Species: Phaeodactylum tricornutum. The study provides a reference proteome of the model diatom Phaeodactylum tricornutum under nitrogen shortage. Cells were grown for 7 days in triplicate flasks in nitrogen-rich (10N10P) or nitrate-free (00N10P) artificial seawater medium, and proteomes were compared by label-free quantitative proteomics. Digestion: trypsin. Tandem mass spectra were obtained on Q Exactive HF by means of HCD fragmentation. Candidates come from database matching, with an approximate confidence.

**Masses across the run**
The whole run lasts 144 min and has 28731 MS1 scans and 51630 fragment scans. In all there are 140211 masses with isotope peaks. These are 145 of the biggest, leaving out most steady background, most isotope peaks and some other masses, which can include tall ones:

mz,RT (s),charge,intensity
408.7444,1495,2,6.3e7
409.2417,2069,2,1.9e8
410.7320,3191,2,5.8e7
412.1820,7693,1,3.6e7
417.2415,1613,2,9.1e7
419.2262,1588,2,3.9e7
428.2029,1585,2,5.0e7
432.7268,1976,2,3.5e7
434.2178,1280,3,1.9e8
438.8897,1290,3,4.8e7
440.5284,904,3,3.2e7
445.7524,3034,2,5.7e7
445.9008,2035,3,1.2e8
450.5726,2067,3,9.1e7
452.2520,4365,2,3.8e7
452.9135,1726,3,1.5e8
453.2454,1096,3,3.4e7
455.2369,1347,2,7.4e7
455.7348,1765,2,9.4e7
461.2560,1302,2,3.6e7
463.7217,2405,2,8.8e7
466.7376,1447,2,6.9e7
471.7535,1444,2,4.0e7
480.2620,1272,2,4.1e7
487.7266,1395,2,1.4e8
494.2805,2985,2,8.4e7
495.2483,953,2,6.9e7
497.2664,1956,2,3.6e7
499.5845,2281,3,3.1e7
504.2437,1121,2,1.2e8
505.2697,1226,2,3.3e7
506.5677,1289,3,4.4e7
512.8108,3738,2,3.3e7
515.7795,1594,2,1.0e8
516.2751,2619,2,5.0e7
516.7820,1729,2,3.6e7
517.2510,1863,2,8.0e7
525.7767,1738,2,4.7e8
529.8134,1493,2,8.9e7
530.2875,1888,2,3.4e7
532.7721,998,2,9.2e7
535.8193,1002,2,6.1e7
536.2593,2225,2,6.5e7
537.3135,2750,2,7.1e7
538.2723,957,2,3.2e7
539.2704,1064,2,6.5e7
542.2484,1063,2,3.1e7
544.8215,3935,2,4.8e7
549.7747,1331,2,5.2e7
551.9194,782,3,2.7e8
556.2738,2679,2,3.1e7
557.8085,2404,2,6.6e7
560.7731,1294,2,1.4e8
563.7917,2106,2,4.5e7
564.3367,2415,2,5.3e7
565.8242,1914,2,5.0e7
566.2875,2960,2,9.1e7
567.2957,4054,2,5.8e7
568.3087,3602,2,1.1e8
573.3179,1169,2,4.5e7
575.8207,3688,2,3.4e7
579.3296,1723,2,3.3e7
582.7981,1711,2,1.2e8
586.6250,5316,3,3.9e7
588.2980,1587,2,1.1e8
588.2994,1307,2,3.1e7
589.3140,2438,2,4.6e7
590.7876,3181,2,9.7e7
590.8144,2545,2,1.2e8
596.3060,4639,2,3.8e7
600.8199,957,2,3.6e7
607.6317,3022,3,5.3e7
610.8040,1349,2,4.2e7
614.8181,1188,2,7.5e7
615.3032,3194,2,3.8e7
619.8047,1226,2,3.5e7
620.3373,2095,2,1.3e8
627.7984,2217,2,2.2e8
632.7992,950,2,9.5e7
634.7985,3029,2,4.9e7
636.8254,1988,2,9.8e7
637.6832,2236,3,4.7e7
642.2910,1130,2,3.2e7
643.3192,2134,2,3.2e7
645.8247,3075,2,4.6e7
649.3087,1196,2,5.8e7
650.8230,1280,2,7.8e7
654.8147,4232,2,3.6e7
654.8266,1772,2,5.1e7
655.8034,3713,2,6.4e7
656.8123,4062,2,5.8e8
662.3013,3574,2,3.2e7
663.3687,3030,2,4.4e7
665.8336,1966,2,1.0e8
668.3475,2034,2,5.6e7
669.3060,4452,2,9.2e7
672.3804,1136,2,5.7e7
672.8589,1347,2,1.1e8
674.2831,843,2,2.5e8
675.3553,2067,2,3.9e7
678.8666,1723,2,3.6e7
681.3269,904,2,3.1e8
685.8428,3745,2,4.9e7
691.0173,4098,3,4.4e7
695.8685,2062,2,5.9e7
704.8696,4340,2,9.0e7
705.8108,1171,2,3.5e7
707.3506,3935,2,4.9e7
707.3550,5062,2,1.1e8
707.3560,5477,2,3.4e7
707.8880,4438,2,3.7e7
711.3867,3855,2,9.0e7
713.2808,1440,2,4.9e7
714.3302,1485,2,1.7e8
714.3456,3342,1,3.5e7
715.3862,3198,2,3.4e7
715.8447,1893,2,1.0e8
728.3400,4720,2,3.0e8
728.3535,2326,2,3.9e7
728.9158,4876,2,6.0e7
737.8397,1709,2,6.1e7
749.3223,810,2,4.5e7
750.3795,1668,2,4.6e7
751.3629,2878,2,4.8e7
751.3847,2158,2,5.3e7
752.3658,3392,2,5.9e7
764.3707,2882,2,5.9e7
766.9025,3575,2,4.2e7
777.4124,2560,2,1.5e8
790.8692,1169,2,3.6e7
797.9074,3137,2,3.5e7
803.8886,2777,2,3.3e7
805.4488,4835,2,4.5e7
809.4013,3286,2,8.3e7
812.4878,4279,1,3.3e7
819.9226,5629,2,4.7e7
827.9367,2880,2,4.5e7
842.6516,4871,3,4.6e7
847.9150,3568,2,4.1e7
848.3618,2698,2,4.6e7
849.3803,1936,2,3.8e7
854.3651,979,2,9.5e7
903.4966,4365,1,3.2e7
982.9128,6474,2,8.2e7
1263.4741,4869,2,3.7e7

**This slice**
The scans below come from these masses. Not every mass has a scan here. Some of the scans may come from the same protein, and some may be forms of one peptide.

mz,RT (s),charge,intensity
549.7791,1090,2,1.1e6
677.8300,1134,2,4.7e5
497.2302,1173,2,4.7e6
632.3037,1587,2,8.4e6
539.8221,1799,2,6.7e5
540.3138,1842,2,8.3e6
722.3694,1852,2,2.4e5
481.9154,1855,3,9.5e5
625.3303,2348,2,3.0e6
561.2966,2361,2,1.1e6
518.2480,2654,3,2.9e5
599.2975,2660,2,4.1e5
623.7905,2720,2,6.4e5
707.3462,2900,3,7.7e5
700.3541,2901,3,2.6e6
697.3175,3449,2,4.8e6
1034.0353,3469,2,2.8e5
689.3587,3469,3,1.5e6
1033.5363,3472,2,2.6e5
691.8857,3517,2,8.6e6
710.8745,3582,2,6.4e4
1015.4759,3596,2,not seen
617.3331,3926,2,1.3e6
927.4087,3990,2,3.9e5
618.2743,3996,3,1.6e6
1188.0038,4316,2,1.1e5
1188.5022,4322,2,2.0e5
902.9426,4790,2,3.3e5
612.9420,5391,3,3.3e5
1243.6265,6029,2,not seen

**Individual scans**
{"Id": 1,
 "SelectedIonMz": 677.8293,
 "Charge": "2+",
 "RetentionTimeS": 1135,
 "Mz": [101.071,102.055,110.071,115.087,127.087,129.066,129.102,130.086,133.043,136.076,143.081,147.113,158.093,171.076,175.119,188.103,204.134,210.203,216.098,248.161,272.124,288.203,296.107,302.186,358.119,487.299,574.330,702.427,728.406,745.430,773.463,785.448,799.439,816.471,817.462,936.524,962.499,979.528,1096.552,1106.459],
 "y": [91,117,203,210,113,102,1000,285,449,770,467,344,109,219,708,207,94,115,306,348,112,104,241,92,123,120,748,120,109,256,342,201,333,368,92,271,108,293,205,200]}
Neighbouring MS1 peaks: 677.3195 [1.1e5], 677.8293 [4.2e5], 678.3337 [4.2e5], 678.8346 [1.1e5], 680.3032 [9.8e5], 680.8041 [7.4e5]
Assigned peaks: 175.119 y1 +R; 288.203 y2 +I; 487.299 y4 +AQ; 574.330 y5 +S; 745.430 y6 +K[+43.0058]; 816.471 y7 +A; 979.528 y8 +Y; 216.098 b2 +NT; 158.093 y1-NH3; 728.406 y6-NH3; 799.439 y7-NH3; 962.499 y8-NH3; 358.119 b3-H2O; 188.103 a2; 101.071 immonium Q; 133.043 immonium C(cam); 136.076 immonium Y
Peptide call: NTC[+57.0215]YAK[+43.0058]SAQIR
P(correct): 0.90
Protein: Small ribosomal subunit protein eS1 (PHATRDRAFT_17545, B7FPM3)

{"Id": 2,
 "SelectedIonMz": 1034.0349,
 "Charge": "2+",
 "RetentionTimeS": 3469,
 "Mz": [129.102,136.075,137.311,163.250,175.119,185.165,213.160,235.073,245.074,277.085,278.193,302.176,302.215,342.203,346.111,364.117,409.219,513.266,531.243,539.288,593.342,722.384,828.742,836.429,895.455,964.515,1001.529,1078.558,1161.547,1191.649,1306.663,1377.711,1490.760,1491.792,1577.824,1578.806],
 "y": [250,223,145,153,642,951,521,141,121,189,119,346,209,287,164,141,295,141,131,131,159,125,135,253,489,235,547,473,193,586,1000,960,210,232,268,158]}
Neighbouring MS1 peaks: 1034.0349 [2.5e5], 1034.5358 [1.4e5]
Assigned peaks: 175.119 y1 +R; 409.219 y3 +AY; 593.342 y5 +AL; 722.384 y6 +E; 836.429 y7 +N; 964.515 y8 +K; 1078.558 y9 +N; 1191.649 y10 +L; 1306.663 y11 +D; 1377.711 y12 +A; 1577.824 y14 +SL; 213.160 b2 +VI; 342.203 b3 +E; 185.165 a2; 1001.529 prec-CH4SO++; 235.073 internal M[+15.9949]S; 277.085 internal EM[+15.9949]; 364.117 internal EM[+15.9949]S; 136.075 immonium Y
Peptide call: VIEM[+15.9949]SLADLNKNEALAYR via the M+1 peak
P(correct): 0.99
Protein: Small ribosomal subunit protein eS1 (PHATRDRAFT_17545, B7FPM3)

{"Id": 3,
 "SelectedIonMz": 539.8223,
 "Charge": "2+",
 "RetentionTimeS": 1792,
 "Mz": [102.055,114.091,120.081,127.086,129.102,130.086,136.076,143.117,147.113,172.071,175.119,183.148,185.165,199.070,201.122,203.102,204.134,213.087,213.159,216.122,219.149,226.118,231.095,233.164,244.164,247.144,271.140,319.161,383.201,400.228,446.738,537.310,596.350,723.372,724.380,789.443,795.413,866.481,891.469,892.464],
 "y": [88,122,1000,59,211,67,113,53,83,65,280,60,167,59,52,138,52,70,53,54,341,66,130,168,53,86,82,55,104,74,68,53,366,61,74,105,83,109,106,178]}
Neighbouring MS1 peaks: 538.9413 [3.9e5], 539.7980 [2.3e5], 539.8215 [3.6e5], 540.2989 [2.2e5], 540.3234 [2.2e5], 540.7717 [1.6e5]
Assigned peaks: 175.119 y1 +R; 400.228 y3 +PQ; 596.350 y5 +PV; 866.481 y8 +NGV; 213.159 b2 +LV; 383.201 y3-NH3; 185.165 a2; 271.140 internal VNG
Peptide call: LVNGVPVPQR
P(correct): 0.90
Protein: S-adenosylmethionine synthase (PHATRDRAFT_bd913, B7S466)

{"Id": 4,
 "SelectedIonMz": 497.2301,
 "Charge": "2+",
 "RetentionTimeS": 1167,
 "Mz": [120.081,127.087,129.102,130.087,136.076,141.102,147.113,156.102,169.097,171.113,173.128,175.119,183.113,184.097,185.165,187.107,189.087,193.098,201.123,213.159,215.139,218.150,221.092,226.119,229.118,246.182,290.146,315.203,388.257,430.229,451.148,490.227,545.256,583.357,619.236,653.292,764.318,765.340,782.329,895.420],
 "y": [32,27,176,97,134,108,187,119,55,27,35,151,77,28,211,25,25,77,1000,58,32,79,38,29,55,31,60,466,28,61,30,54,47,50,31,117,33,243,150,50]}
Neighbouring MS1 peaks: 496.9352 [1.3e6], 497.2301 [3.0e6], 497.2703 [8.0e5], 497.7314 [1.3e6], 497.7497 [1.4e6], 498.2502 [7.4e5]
Assigned peaks: 147.113 y1 +K; 218.150 y2 +A; 315.203 y3 +P; 430.229 y4 +D; 545.256 y5 +D; 765.340 y7 +GY; 229.118 b2 +DI; 129.102 y1-H2O; 130.087 y1-NH3; 201.123 a2; 141.102 internal PA-CO; 169.097 internal PA; 171.113 internal IG; 193.098 internal GY-CO; 221.092 internal GY; 451.148 internal GYDD; 136.076 immonium Y
Peptide call: DIGYDDPAK
P(correct): 0.99
Protein: S-adenosylmethionine synthase (PHATRDRAFT_bd913, B7S466)

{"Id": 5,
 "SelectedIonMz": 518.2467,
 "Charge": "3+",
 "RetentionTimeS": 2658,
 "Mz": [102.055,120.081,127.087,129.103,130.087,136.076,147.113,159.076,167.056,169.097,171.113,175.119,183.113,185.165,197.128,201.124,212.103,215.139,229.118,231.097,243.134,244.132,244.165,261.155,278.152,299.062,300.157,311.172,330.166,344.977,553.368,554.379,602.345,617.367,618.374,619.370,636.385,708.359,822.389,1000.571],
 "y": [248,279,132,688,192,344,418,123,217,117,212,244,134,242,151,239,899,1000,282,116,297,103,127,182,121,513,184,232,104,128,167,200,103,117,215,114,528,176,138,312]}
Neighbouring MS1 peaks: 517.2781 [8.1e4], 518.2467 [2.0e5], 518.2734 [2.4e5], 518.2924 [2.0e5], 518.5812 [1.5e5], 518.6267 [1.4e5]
Assigned peaks: 147.113 y1 +K; 261.155 y2 +N; 602.345 y5 +EVI; 129.103 y1-H2O; 130.087 y1-NH3; 244.132 y2-NH3; 102.055 a1; 159.076 a2
Peptide call: EGM[+15.9949]TDADLTEVINK via the M+1 peak
P(correct): 0.60
Protein: S-adenosylmethionine synthase (PHATRDRAFT_bd913, B7S466), if the peptide is right

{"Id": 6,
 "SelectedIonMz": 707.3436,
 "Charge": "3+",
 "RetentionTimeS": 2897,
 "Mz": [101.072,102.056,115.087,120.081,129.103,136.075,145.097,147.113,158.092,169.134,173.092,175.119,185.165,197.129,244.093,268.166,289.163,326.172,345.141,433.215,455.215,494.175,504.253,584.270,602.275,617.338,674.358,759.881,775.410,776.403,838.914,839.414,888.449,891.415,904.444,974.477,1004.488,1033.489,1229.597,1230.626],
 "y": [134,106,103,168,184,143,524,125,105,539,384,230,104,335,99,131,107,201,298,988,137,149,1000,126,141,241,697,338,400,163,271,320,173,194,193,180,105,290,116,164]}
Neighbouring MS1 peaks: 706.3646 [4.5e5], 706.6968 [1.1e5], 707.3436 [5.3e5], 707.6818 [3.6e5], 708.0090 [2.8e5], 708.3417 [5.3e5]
Assigned peaks: none
Peptide call: no peptide assigned

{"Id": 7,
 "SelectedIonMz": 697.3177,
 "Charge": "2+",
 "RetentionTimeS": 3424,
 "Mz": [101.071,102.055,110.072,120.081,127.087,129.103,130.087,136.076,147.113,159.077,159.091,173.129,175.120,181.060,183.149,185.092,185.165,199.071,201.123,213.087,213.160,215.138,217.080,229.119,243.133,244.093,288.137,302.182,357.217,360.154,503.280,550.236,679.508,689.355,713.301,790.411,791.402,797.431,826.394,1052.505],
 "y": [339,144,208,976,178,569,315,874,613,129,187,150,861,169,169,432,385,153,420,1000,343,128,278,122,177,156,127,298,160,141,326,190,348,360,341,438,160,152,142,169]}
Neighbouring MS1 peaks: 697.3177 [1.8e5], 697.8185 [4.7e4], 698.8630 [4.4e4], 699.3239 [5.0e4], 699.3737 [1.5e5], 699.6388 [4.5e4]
Assigned peaks: 147.113 y1 +K; 503.280 y4 +EQV; 689.355 y5 +W; 790.411 y6 +T; 1052.505 y8 +DF; 129.103 y1-H2O; 130.087 y1-NH3; 357.217 y3-NH3; 102.055 a1; 217.080 a2; 360.154 internal PDF; 101.071 immonium Q; 120.081 immonium F; 159.091 immonium W
Peptide call: EDPDFTWEQVK
P(correct): 0.99
Protein: S-adenosylmethionine synthase (PHATRDRAFT_bd913, B7S466)

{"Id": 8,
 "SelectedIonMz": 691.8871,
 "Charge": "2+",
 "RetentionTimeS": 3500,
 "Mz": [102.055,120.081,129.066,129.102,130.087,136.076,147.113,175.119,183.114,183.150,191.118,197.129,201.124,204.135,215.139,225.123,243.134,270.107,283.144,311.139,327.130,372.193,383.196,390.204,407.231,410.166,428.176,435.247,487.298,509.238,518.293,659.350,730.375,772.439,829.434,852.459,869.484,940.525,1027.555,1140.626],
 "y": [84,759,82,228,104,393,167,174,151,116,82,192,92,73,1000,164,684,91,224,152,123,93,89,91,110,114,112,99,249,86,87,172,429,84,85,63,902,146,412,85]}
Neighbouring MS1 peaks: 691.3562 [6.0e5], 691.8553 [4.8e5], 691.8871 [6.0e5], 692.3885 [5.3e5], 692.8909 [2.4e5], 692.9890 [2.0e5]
Assigned peaks: 175.119 y1 +R; 487.298 y4 +QIA; 659.350 y6 +GD; 772.439 y7 +I; 869.484 y8 +P; 435.247 y8++; 940.525 y9 +A; 1027.555 y10 +S; 1140.626 y11 +I; 243.134 b2 +EL; 852.459 y8-NH3; 225.123 b2-H2O; 102.055 a1; 215.139 a2; 183.114 internal IS-H2O; 201.124 internal IS; 383.196 internal PIGD
Peptide call: ELISAPIGDQIAR
P(correct): 0.99
Protein: Small ribosomal subunit protein eS1 (PHATRDRAFT_17545, B7FPM3)

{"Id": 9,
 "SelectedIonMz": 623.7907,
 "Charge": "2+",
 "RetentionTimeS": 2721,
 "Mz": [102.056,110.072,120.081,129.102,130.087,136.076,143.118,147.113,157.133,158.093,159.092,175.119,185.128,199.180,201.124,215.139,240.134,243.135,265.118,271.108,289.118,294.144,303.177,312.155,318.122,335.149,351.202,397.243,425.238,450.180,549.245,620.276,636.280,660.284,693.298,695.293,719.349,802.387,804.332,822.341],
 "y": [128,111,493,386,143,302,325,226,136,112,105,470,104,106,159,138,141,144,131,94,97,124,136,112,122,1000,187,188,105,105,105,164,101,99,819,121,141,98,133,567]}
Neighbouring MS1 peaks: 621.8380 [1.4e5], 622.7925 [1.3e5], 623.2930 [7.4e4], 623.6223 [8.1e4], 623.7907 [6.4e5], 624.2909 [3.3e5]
Assigned peaks: 175.119 y1 +R; 335.149 y2 +C[+57.0215]; 450.180 y3 +D; 549.245 y4 +V; 636.280 y5 +S; 693.298 y6 +G; 822.341 y7 +E; 312.155 b3 +[-17.0265]-QSI; 425.238 b4 +I; 158.093 y1-NH3; 318.122 y2-NH3; 804.332 y7-H2O; 294.144 b3-H2O; 397.243 a4; 201.124 internal SI; 215.139 internal IE-CO; 243.135 internal IE; 102.056 immonium E
Peptide call: [-17.0265]-QSIIEGSVDC[+57.0215]R
P(correct): 0.99
Protein: Small ribosomal subunit protein eS1 (PHATRDRAFT_17545, B7FPM3)

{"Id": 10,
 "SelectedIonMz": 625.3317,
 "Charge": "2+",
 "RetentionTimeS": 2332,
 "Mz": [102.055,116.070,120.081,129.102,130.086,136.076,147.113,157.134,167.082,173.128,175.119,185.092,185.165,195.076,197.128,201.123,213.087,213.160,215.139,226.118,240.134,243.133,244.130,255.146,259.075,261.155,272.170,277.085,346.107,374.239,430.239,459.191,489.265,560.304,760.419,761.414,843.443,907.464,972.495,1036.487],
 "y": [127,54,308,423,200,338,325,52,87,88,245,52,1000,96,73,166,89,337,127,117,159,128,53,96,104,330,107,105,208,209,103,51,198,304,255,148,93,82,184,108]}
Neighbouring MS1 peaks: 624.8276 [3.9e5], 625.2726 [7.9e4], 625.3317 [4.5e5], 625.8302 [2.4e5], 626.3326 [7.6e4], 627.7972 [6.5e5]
Assigned peaks: 147.113 y1 +K; 261.155 y2 +N; 374.239 y3 +L; 489.265 y4 +D; 560.304 y5 +A; 760.419 y7 +SL; 907.464 y8 +M[+15.9949]; 1036.487 y9 +E; 213.160 b2 +VI; 129.102 y1-H2O; 130.086 y1-NH3; 244.130 y2-NH3; 972.495 y9-CH4SO; 185.165 a2; 173.128 internal SL-CO; 201.123 internal SL; 215.139 internal IE-CO; 243.133 internal IE; 259.075 internal EM[+15.9949]-H2O; 277.085 internal EM[+15.9949]; 102.055 immonium E
Peptide call: VIEM[+15.9949]SLADLNK via the M+1 peak
P(correct): 0.99
Protein: Small ribosomal subunit protein eS1 (PHATRDRAFT_17545, B7FPM3)

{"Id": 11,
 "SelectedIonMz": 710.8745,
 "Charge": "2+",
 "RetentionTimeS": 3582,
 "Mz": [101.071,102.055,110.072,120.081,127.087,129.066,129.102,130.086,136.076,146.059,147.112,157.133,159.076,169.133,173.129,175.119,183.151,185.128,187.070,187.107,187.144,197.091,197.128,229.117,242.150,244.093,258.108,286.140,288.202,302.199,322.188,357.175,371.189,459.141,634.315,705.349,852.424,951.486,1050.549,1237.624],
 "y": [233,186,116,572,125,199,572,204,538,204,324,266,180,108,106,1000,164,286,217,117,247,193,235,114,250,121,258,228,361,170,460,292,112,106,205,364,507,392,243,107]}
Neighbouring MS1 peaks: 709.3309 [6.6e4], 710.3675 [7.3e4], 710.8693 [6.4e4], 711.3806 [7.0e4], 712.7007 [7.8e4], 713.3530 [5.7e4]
Assigned peaks: 175.119 y1 +R; 634.315 y6; 705.349 y7 +A; 852.424 y8 +F; 951.486 y9 +V; 1050.549 y10 +V; 185.128 b2 +IA; 242.150 b3 +G; 371.189 b4 +E; 157.133 a2; 258.108 internal AGE; 286.140 internal GEV; 357.175 internal AGEV; 102.055 immonium E; 120.081 immonium F
Peptide call: IAGEVVFASVSADR
P(correct): 0.99
Protein: RRM domain-containing protein (PTTT1_LOCUS54879, A0A8J9TH01)

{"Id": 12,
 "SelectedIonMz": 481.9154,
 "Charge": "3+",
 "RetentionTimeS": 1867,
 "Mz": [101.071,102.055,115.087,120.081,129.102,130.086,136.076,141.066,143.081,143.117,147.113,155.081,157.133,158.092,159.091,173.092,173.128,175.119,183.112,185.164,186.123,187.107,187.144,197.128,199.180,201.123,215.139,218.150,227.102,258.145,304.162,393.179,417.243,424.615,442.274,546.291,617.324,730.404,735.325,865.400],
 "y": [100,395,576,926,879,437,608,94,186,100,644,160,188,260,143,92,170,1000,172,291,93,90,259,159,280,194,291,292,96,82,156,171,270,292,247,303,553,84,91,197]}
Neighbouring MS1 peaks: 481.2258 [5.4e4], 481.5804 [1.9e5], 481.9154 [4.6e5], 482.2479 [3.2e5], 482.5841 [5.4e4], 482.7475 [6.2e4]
Assigned peaks: 175.119 y1 +R; 304.162 y2 +E; 417.243 y3 +I; 546.291 y4 +E; 617.324 y5 +A; 730.404 y6 +I; 258.145 b2 +EK; 158.092 y1-NH3; 102.055 a1
Peptide call: EKTPEEIAEIER
P(correct): 0.98
Protein: Uncharacterized protein (PHATRDRAFT_38299, B7G5H8)

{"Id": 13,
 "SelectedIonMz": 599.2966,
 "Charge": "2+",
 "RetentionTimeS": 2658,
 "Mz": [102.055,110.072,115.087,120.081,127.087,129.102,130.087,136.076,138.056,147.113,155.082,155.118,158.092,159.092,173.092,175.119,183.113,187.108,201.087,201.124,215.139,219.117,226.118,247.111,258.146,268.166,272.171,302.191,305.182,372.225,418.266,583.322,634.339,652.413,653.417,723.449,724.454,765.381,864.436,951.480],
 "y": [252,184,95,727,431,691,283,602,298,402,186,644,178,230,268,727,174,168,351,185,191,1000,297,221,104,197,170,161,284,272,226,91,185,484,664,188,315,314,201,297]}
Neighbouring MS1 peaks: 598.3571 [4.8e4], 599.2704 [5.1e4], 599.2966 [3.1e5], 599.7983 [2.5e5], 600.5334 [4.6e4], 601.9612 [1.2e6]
Assigned peaks: 147.113 y1 +K; 305.182 y3 +GT; 418.266 y4 +L; 634.339 y6 +SE; 765.381 y7 +M; 951.480 y9 +SV; 247.111 b2 +M[+15.9949]V; 129.102 y1-H2O; 130.087 y1-NH3; 183.113 b2-CH4SO; 219.117 a2; 102.055 immonium E
Peptide call: M[+15.9949]VSVMSELGTK
P(correct): 0.99
Protein: Small ribosomal subunit protein eS1 (PHATRDRAFT_17545, B7FPM3)

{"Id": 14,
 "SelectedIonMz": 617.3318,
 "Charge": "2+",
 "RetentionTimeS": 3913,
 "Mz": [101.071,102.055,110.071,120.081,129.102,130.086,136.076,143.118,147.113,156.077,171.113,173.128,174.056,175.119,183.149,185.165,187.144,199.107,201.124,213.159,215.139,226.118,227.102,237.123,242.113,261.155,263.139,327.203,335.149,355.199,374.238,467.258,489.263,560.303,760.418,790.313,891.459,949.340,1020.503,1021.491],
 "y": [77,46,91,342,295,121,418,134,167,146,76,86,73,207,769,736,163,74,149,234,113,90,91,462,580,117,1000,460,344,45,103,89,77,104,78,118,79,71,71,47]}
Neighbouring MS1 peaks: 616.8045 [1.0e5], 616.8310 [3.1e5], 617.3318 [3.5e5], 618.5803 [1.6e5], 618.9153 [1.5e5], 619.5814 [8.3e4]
Assigned peaks: 147.113 y1 +K; 261.155 y2 +N; 374.238 y3 +L; 489.263 y4 +D; 560.303 y5 +A; 760.418 y7 +SL; 891.459 y8 +M; 1020.503 y9 +E; 213.159 b2 +VI; 129.102 y1-H2O; 130.086 y1-NH3; 185.165 a2; 102.055 immonium E
Peptide call: VIEMSLADLNK via the M+1 peak
P(correct): 0.99
Protein: Small ribosomal subunit protein eS1 (PHATRDRAFT_17545, B7FPM3)

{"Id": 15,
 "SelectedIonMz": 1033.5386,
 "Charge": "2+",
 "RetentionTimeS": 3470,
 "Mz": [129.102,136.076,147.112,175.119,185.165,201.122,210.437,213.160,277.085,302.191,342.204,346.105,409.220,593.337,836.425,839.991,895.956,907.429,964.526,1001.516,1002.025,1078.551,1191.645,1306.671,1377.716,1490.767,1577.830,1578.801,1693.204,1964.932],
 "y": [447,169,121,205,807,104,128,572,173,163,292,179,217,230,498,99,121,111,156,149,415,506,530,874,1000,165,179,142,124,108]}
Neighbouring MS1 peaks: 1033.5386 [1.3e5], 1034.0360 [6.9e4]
Assigned peaks: 175.119 y1 +R; 409.220 y3 +AY; 593.337 y5 +AL; 836.425 y7 +NE; 964.526 y8 +K; 1078.551 y9 +N; 1191.645 y10 +L; 1306.671 y11 +D; 1377.716 y12 +A; 1490.767 y13 +L; 1577.830 y14 +S; 213.160 b2 +VI; 342.204 b3 +E; 185.165 a2; 201.122 internal SL; 277.085 internal EM[+15.9949]; 136.076 immonium Y
Peptide call: VIEM[+15.9949]SLADLNKNEALAYR
P(correct): 0.90
Protein: Small ribosomal subunit protein eS1 (PHATRDRAFT_17545, B7FPM3)

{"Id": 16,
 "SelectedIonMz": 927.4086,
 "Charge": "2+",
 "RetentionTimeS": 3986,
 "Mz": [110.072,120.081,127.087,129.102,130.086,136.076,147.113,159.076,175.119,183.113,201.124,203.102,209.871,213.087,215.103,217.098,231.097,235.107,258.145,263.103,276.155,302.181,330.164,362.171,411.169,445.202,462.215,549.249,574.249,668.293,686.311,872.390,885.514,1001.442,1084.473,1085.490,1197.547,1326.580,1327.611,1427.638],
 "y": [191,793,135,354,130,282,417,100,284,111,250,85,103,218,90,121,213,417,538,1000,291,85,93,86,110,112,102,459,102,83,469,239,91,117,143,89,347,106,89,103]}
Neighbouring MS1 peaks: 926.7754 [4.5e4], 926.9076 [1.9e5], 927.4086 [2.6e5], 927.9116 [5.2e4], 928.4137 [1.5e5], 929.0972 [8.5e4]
Assigned peaks: 147.113 y1 +K; 276.155 y2 +E; 462.215 y4 +AD; 549.249 y5 +S; 686.311 y6 +H; 872.390 y7 +W; 263.103 b2 +FD; 362.171 b3 +V; 129.102 y1-H2O; 130.086 y1-NH3; 258.145 y2-H2O; 1084.473 y9-CH4SO; 1197.547 y10-CH4SO; 1427.638 y12-CH4SO; 574.249 b5-H2O; 235.107 a2; 159.076 internal SA; 183.113 internal VT-H2O; 201.124 internal VT; 203.102 internal TE-CO; 213.087 internal TE-H2O; 215.103 internal DV; 231.097 internal TE; 330.164 internal VTE; 110.072 immonium H; 120.081 immonium F
Peptide call: FDVTELM[+15.9949]EWHSADEK via the M+1 peak
P(correct): 0.99
Protein: Small ribosomal subunit protein eS1 (PHATRDRAFT_17545, B7FPM3)

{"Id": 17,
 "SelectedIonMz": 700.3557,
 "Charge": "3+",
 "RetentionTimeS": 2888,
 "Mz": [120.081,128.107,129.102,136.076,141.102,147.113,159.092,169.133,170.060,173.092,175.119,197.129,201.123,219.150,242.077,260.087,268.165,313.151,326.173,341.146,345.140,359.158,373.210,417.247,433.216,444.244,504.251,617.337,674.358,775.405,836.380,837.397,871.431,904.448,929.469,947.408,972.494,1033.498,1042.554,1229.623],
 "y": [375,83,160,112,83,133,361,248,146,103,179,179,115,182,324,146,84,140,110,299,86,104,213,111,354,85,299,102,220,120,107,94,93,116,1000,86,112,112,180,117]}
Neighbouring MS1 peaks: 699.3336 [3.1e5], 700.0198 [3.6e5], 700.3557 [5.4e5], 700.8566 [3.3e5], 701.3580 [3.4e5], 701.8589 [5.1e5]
Assigned peaks: 175.119 y1 +R; 433.216 y5; 504.251 y6 +A; 617.337 y7 +L; 674.358 y8 +G; 775.405 y9 +T; 904.448 y10 +E; 1033.498 y11 +E; 1229.623 y13 +PV; 173.092 b2 +TA; 345.140 b4 +GD; 268.165 internal PVA; 326.173 internal PVE
Peptide call: TAGDVGTPVAPVEETGLAGSGGR via the M+1 peak
P(correct): 0.99
Protein: Small ribosomal subunit protein eS1 (PHATRDRAFT_17545, B7FPM3)

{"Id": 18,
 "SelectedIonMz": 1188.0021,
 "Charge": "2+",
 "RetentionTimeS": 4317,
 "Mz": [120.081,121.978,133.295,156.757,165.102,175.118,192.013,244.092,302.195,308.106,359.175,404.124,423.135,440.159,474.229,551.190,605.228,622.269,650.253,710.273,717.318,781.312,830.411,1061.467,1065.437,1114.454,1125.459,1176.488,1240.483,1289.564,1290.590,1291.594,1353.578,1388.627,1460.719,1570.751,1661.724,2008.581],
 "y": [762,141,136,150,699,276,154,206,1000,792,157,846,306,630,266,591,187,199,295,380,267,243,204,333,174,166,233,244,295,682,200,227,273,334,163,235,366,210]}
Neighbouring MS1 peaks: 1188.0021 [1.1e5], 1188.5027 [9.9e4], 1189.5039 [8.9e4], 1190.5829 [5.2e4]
Assigned peaks: 175.118 y1 +R; 710.273 y6; 781.312 y7 +A; 1125.459 y10 +AC[+57.0215]I; 1240.483 y11 +D; 1353.578 y12 +L; 1114.454 y20++; 308.106 b2 +FC[+57.0215]; 423.135 b3 +D; 551.190 b4 +Q; 650.253 b5 +V; 474.229 y4-CH4SO; 717.318 y7-CH4SO; 1061.467 y10-CH4SO; 1176.488 y11-CH4SO; 244.092 internal AGD; 404.124 internal C[+57.0215]DQ; 120.081 immonium F
Peptide call: FC[+57.0215]DQVSDAVLDAC[+57.0215]IAGDEM[+15.9949]SR
P(correct): 0.99
Protein: S-adenosylmethionine synthase (PHATRDRAFT_bd913, B7S466)

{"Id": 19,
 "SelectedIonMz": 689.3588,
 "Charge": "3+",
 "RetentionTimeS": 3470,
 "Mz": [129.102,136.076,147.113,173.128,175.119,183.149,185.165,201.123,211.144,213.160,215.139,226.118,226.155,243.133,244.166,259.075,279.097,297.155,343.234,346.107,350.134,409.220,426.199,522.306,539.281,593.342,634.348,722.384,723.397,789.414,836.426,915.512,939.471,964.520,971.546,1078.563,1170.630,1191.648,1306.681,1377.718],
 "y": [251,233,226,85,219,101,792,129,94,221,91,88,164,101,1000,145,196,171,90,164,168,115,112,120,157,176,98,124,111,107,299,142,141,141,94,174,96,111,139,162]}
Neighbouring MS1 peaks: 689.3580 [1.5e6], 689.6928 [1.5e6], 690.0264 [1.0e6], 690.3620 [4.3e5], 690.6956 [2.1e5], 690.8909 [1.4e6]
The same neutral mass as scan 15, in a different charge state and at about the same time. Recurring here: scan 15's y3, y5, y7, y8, y9, y10, y11 and y12.
Assigned peaks: 175.119 y1 +R; 409.220 y3 +AY; 522.306 y4 +L; 593.342 y5 +A; 722.384 y6 +E; 836.426 y7 +N; 964.520 y8 +K; 1078.563 y9 +N; 1191.648 y10 +L; 1306.681 y11 +D; 1377.718 y12 +A; 789.414 y14++ +SL; 213.160 b2 +VI; 185.165 a2; 173.128 internal SL-CO; 201.123 internal SL; 215.139 internal IE-CO; 243.133 internal IE; 136.076 immonium Y
Peptide call: VIEM[+15.9949]SLADLNKNEALAYR
P(correct): 0.99
Protein: Small ribosomal subunit protein eS1 (PHATRDRAFT_17545, B7FPM3)

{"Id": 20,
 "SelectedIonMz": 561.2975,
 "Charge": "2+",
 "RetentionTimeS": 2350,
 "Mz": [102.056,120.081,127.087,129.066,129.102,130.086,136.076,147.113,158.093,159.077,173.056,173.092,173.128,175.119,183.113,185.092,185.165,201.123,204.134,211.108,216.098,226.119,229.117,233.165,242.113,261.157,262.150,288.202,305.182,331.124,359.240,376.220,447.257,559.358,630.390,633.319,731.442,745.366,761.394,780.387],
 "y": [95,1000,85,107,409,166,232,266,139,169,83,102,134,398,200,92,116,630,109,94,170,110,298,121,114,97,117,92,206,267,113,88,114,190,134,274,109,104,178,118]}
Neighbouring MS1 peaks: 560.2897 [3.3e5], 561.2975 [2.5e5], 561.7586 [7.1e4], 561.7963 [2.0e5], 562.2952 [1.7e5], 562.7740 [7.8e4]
Assigned peaks: 147.113 y1 +K; 204.134 y2 +G; 305.182 y3 +T; 376.220 y4 +A; 447.257 y5 +A; 633.319 y7 +GE; 780.387 y8 +F; 229.117 b2 +EV; 129.102 y1-H2O; 130.086 y1-NH3; 211.108 b2-H2O; 102.056 a1; 201.123 a2; 159.077 internal TG; 173.092 internal AT; 233.165 internal LF-CO; 261.157 internal LF; 120.081 immonium F
Peptide call: EVLFGEAATGK
P(correct): 0.99
Protein: Uncharacterized protein (PHATRDRAFT_38299, B7G5H8)

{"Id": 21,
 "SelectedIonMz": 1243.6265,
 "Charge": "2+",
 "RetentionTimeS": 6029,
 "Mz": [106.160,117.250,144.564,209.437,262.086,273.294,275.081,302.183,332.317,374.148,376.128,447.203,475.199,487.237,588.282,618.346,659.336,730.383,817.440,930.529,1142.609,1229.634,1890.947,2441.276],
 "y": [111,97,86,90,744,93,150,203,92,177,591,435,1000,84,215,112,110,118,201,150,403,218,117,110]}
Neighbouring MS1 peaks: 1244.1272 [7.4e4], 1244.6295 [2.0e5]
Assigned peaks: 618.346 y6; 817.440 y8 +AQ; 930.529 y9 +I; 1142.609 y11 +PD; 1229.634 y12 +S; 262.086 b2 +TC[+57.0215]; 376.128 b3 +N; 475.199 b4 +V; 588.282 b5 +I; 447.203 a4; 275.081 internal C[+57.0215]N; 374.148 internal C[+57.0215]NV; 487.237 internal C[+57.0215]NVI
Peptide call: TC[+57.0215]NVIVAIEEQSPDIAQSVDAVK
P(correct): 0.90
Protein: S-adenosylmethionine synthase (PHATRDRAFT_bd913, B7S466)

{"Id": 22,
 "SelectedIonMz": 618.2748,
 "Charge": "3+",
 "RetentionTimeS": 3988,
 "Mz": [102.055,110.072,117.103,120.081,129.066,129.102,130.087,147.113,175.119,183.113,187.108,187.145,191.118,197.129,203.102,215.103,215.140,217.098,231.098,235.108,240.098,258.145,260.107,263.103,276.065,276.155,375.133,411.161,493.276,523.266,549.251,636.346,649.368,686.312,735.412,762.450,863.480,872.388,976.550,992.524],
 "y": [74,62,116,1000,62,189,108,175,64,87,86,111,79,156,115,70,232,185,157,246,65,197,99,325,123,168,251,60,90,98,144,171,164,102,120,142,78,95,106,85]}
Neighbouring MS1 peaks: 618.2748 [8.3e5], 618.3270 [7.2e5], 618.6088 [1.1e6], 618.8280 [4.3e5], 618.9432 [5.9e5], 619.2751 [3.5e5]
Assigned peaks: 147.113 y1 +K; 276.155 y2 +E; 549.251 y5 +SAD; 686.312 y6 +H; 872.388 y7 +W; 263.103 b2 +FD; 129.102 y1-H2O; 130.087 y1-NH3; 258.145 y2-H2O; 235.108 a2; 187.108 internal DV-CO; 203.102 internal TE-CO; 215.103 internal DV; 231.098 internal TE; 411.161 internal HSAD; 102.055 immonium E; 110.072 immonium H; 120.081 immonium F
Peptide call: FDVTELM[+15.9949]EWHSADEK
P(correct): 0.90
Protein: Small ribosomal subunit protein eS1 (PHATRDRAFT_17545, B7FPM3)

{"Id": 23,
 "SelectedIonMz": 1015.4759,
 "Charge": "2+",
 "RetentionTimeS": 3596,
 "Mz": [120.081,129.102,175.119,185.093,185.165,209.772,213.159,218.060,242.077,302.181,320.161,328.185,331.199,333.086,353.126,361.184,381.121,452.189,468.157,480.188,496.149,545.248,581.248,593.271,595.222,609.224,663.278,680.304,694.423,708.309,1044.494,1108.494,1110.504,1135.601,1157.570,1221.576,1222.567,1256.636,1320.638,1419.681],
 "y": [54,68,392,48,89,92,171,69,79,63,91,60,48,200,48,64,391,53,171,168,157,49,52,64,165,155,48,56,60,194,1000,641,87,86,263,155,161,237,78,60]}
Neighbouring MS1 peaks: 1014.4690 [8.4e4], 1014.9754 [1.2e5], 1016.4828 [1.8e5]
Assigned peaks: 175.119 y1 +R; 361.184 y3 +AD; 1108.494 y10; 1221.576 y11 +L; 213.159 b2 +VL; 328.185 b3 +D; 545.248 b5 +C[+57.0215]G; 708.309 b6 +Y; 1320.638 b12; 1044.494 y10-CH4SO; 185.165 a2; 680.304 a6; 320.161 internal GYV; 333.086 internal DC[+57.0215]G; 381.121 internal C[+57.0215]GY; 480.188 internal C[+57.0215]GYV; 496.149 internal DC[+57.0215]GY
Peptide call: VLDC[+57.0215]GYVLPSSEM[+15.9949]SIADR via the M+2 peak
P(correct): 0.99
Protein: Uncharacterized protein (PHATRDRAFT_38299, B7G5H8)

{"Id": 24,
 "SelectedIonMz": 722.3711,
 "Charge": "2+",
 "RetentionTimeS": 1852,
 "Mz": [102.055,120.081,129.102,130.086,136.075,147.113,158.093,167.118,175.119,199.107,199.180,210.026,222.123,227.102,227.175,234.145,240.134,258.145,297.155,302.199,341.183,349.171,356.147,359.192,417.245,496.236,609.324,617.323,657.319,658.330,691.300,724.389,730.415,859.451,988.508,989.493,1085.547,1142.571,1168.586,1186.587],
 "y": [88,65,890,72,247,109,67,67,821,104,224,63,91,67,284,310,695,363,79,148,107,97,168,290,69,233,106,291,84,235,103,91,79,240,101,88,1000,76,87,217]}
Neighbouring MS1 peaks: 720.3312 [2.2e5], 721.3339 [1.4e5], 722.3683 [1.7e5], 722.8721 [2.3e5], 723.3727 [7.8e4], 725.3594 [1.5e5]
Same neutral mass as scan 12, in a different charge state and at about the same time. Recurring here: that scan's b2, y1, y3, y5 and y6.
Assigned peaks: 175.119 y1 +R; 417.245 y3 +IE; 617.323 y5 +AE; 730.415 y6 +I; 859.451 y7 +E; 1085.547 y9 +PE; 1186.587 y10 +T; 258.145 b2 +EK; 359.192 b3 +T; 158.093 y1-NH3; 1168.586 y10-H2O; 240.134 b2-H2O; 341.183 b3-H2O; 102.055 a1; 199.107 internal TP; 227.102 internal PE; 356.147 internal PEE
Peptide call: EKTPEEIAEIER
P(correct): 0.99
Protein: Uncharacterized protein (PHATRDRAFT_38299, B7G5H8)

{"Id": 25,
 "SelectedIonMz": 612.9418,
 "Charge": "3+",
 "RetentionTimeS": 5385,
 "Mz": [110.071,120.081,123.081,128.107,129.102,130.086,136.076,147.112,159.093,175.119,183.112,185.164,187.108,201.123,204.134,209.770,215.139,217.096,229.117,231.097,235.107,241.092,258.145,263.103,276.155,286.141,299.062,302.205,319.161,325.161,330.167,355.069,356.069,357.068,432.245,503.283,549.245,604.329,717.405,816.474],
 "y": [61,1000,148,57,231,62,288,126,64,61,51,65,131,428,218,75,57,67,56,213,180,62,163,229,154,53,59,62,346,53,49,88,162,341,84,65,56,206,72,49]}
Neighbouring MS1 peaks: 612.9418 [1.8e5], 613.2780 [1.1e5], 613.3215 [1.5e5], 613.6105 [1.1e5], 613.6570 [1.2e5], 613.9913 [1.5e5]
Compared with scan 22, this peptide measures about 16.00 Da lighter. Recurring here: scan 22's b2, y1, y2 and y5.
Assigned peaks: 147.112 y1 +K; 276.155 y2 +E; 549.245 y5 +SAD; 263.103 b2 +FD; 129.102 y1-H2O; 130.086 y1-NH3; 258.145 y2-H2O; 235.107 a2; 330.167 internal VTE; 110.071 immonium H; 120.081 immonium F; 159.093 immonium W
Peptide call: FDVTELMEWHSADEK
P(correct): 0.90
Protein: Small ribosomal subunit protein eS1 (PHATRDRAFT_17545, B7FPM3)

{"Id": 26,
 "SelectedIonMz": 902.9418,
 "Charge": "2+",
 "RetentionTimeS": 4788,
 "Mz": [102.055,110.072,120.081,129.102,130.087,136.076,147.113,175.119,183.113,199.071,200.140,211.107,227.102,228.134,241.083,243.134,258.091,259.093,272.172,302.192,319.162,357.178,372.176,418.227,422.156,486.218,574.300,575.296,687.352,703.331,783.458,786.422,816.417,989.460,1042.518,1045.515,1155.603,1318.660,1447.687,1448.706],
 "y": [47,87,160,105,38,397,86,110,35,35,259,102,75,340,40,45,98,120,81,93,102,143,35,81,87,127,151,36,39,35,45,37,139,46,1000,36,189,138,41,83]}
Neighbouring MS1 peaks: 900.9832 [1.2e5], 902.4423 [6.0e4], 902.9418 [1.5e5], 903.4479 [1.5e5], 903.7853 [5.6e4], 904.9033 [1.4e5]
Assigned peaks: 175.119 y1 +R; 272.172 y2 +P; 574.300 y5 +SSQ; 703.331 y6 +E; 816.417 y7 +L; 1042.518 y9 +PE; 1155.603 y10 +L; 1318.660 y11 +Y; 1447.687 y12 +E; 228.134 b2 +NL; 357.178 b3 +E; 486.218 b4 +E; 211.107 b2-NH3; 200.140 a2; 227.102 internal PE; 241.083 internal EE-H2O; 243.134 internal LE; 259.093 internal EE; 372.176 internal LEE; 422.156 internal EEY; 102.055 immonium E; 136.076 immonium Y
Peptide call: NLEEYLPELESSQPR via the M+1 peak
P(correct): 0.99
Protein: Uncharacterized protein (PHATRDRAFT_38299, B7G5H8)

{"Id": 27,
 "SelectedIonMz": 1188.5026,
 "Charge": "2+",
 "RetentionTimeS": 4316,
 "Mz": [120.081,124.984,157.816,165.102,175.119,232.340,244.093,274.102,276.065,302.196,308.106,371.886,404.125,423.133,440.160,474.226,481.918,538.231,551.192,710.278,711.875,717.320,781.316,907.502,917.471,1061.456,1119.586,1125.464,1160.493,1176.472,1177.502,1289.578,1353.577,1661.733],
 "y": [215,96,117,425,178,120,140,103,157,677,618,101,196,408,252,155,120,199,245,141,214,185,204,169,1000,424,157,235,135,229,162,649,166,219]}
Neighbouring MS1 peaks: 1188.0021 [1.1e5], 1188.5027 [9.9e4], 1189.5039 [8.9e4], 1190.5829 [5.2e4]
Assigned peaks: 175.119 y1 +R; 538.231 y4 +EM[+15.9949]S; 710.278 y6 +GD; 781.316 y7 +A; 1125.464 y10 +AC[+57.0215]I; 1353.577 y12 +LD; 308.106 b2 +FC[+57.0215]; 423.133 b3 +D; 551.192 b4 +Q; 717.320 y7-CH4SO; 1289.578 y12-CH4SO; 244.093 internal AGD; 274.102 internal SDA; 404.125 internal C[+57.0215]DQ; 120.081 immonium F
Peptide call: FC[+57.0215]DQVSDAVLDAC[+57.0215]IAGDEM[+15.9949]SR via the M+1 peak
P(correct): 0.90
Protein: S-adenosylmethionine synthase (PHATRDRAFT_bd913, B7S466)

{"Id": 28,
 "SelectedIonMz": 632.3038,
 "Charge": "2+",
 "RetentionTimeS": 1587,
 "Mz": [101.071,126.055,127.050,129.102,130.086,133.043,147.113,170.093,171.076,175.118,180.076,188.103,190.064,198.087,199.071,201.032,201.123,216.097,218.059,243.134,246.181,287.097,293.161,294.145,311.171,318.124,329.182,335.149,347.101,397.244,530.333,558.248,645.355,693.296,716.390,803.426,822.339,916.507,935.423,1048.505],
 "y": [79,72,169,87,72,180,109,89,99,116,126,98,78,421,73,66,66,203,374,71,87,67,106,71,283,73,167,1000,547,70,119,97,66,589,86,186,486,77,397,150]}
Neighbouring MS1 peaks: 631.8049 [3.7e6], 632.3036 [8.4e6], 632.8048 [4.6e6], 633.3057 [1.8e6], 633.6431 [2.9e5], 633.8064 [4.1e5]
Relative to scan 9, the neutral mass is about 17.03 Da heavier. Recurring here: that scan's y1, y2, y6 and y7. Shifted by that mass: scan 9's b3 to 329.182.
Assigned peaks: 175.118 y1 +R; 335.149 y2 +C[+57.0215]; 693.296 y6; 822.339 y7 +E; 935.423 y8 +I; 1048.505 y9 +I; 216.097 b2 +QS; 329.182 b3 +I; 318.124 y2-NH3; 198.087 b2-H2O; 199.071 b2-NH3; 311.171 b3-H2O; 101.071 a1; 188.103 a2; 201.123 internal SI; 243.134 internal IE; 133.043 immonium C(cam)
Peptide call: QSIIEGSVDC[+57.0215]R
P(correct): 0.99
Protein: Small ribosomal subunit protein eS1 (PHATRDRAFT_17545, B7FPM3)

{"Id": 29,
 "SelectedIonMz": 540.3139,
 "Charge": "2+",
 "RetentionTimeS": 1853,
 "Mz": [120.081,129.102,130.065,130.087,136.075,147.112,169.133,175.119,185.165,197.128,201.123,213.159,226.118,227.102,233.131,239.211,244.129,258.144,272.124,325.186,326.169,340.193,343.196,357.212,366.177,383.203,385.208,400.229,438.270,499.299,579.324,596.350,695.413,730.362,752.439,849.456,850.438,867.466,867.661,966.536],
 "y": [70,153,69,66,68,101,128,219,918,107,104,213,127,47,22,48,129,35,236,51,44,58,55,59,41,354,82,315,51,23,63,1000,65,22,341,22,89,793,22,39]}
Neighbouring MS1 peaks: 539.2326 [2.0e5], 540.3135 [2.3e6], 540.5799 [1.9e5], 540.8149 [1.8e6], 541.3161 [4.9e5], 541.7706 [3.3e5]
Against scan 3, the neutral mass is about 0.98 Da heavier. Shared peaks include that scan's b2, y1, y3 and y5. Shifted by that mass: that scan's y8 to 867.466.
Assigned peaks: 175.119 y1 +R; 400.229 y3 +PQ; 499.299 y4 +V; 596.350 y5 +P; 695.413 y6 +V; 752.439 y7 +G; 867.466 y8 +N[+0.9840]; 966.536 y9 +V; 213.159 b2 +LV; 385.208 b4 +N[+0.9840]G; 383.203 y3-NH3; 579.324 y5-NH3; 850.438 y8-NH3; 185.165 a2; 357.212 a4; 169.133 internal VP-CO; 197.128 internal VP; 226.118 internal PQ; 272.124 internal VN[+0.9840]G; 325.186 internal VPQ
Peptide call: LVN[+0.9840]GVPVPQR
P(correct): 0.99
Protein: S-adenosylmethionine synthase (PHATRDRAFT_bd913, B7S466)

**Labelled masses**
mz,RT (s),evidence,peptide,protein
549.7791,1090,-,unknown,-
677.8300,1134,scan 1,NTC[+57.0215]YAK[+43.0058]SAQIR,Small ribosomal subunit protein eS1 (B7FPM3)
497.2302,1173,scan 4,DIGYDDPAK,S-adenosylmethionine synthase (B7S466)
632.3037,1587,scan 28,QSIIEGSVDC[+57.0215]R,Small ribosomal subunit protein eS1 (B7FPM3)
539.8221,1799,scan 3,LVNGVPVPQR,S-adenosylmethionine synthase (B7S466)
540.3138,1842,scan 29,LVN[+0.9840]GVPVPQR,S-adenosylmethionine synthase (B7S466)
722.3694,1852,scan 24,EKTPEEIAEIER,Uncharacterized protein (B7G5H8)
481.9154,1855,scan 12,EKTPEEIAEIER,Uncharacterized protein (B7G5H8)
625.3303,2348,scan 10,VIEM[+15.9949]SLADLNK via the M+1 peak,Small ribosomal subunit protein eS1 (B7FPM3)
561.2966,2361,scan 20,EVLFGEAATGK,Uncharacterized protein (B7G5H8)
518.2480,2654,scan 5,EGM[+15.9949]TDADLTEVINK via the M+1 peak (uncertain),"S-adenosylmethionine synthase (B7S466), if the peptide is right"
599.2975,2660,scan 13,M[+15.9949]VSVMSELGTK,Small ribosomal subunit protein eS1 (B7FPM3)
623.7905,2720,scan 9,[-17.0265]-QSIIEGSVDC[+57.0215]R,Small ribosomal subunit protein eS1 (B7FPM3)
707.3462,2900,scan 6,unknown,-
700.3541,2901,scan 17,TAGDVGTPVAPVEETGLAGSGGR via the M+1 peak,Small ribosomal subunit protein eS1 (B7FPM3)
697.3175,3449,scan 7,EDPDFTWEQVK,S-adenosylmethionine synthase (B7S466)
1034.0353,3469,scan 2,VIEM[+15.9949]SLADLNKNEALAYR via the M+1 peak,Small ribosomal subunit protein eS1 (B7FPM3)
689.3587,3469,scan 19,VIEM[+15.9949]SLADLNKNEALAYR,Small ribosomal subunit protein eS1 (B7FPM3)
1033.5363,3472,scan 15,VIEM[+15.9949]SLADLNKNEALAYR,Small ribosomal subunit protein eS1 (B7FPM3)
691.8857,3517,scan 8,ELISAPIGDQIAR,Small ribosomal subunit protein eS1 (B7FPM3)
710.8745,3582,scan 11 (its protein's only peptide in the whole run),IAGEVVFASVSADR,RRM domain-containing protein (A0A8J9TH01) (rests on one peptide)
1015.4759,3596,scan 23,VLDC[+57.0215]GYVLPSSEM[+15.9949]SIADR via the M+2 peak,Uncharacterized protein (B7G5H8)
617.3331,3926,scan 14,VIEMSLADLNK via the M+1 peak,Small ribosomal subunit protein eS1 (B7FPM3)
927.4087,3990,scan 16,FDVTELM[+15.9949]EWHSADEK via the M+1 peak,Small ribosomal subunit protein eS1 (B7FPM3)
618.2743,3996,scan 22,FDVTELM[+15.9949]EWHSADEK,Small ribosomal subunit protein eS1 (B7FPM3)
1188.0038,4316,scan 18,FC[+57.0215]DQVSDAVLDAC[+57.0215]IAGDEM[+15.9949]SR,S-adenosylmethionine synthase (B7S466)
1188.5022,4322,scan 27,FC[+57.0215]DQVSDAVLDAC[+57.0215]IAGDEM[+15.9949]SR via the M+1 peak,S-adenosylmethionine synthase (B7S466)
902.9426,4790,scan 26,NLEEYLPELESSQPR via the M+1 peak,Uncharacterized protein (B7G5H8)
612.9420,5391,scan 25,FDVTELMEWHSADEK,Small ribosomal subunit protein eS1 (B7FPM3)
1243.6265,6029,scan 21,TC[+57.0215]NVIVAIEEQSPDIAQSVDAVK,S-adenosylmethionine synthase (B7S466)

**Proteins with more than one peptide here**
- Scans 1, 2, 8, 9, 10, 13, 14, 15, 16, 17, 19, 22, 25 and 28: 8 peptides of Small ribosomal subunit protein eS1 (PHATRDRAFT_17545, B7FPM3). These scans cover residues 65-82, 118-128, 152-162, 168-178, 187-199 and 223-260 of its 261 residues.
- Scans 3, 4, 7, 18, 21, 27 and 29: 5 peptides of S-adenosylmethionine synthase (PHATRDRAFT_bd913, B7S466). These scans cover residues 21-41, 77-85, 91-113, 177-186 and 372-382 of its 386 residues. Scan 5 may belong here too.
- Scans 12, 20, 23, 24 and 26: 4 peptides of Uncharacterized protein (PHATRDRAFT_38299, B7G5H8). These scans cover residues 56-66, 100-117, 224-238 and 360-371 of its 423 residues.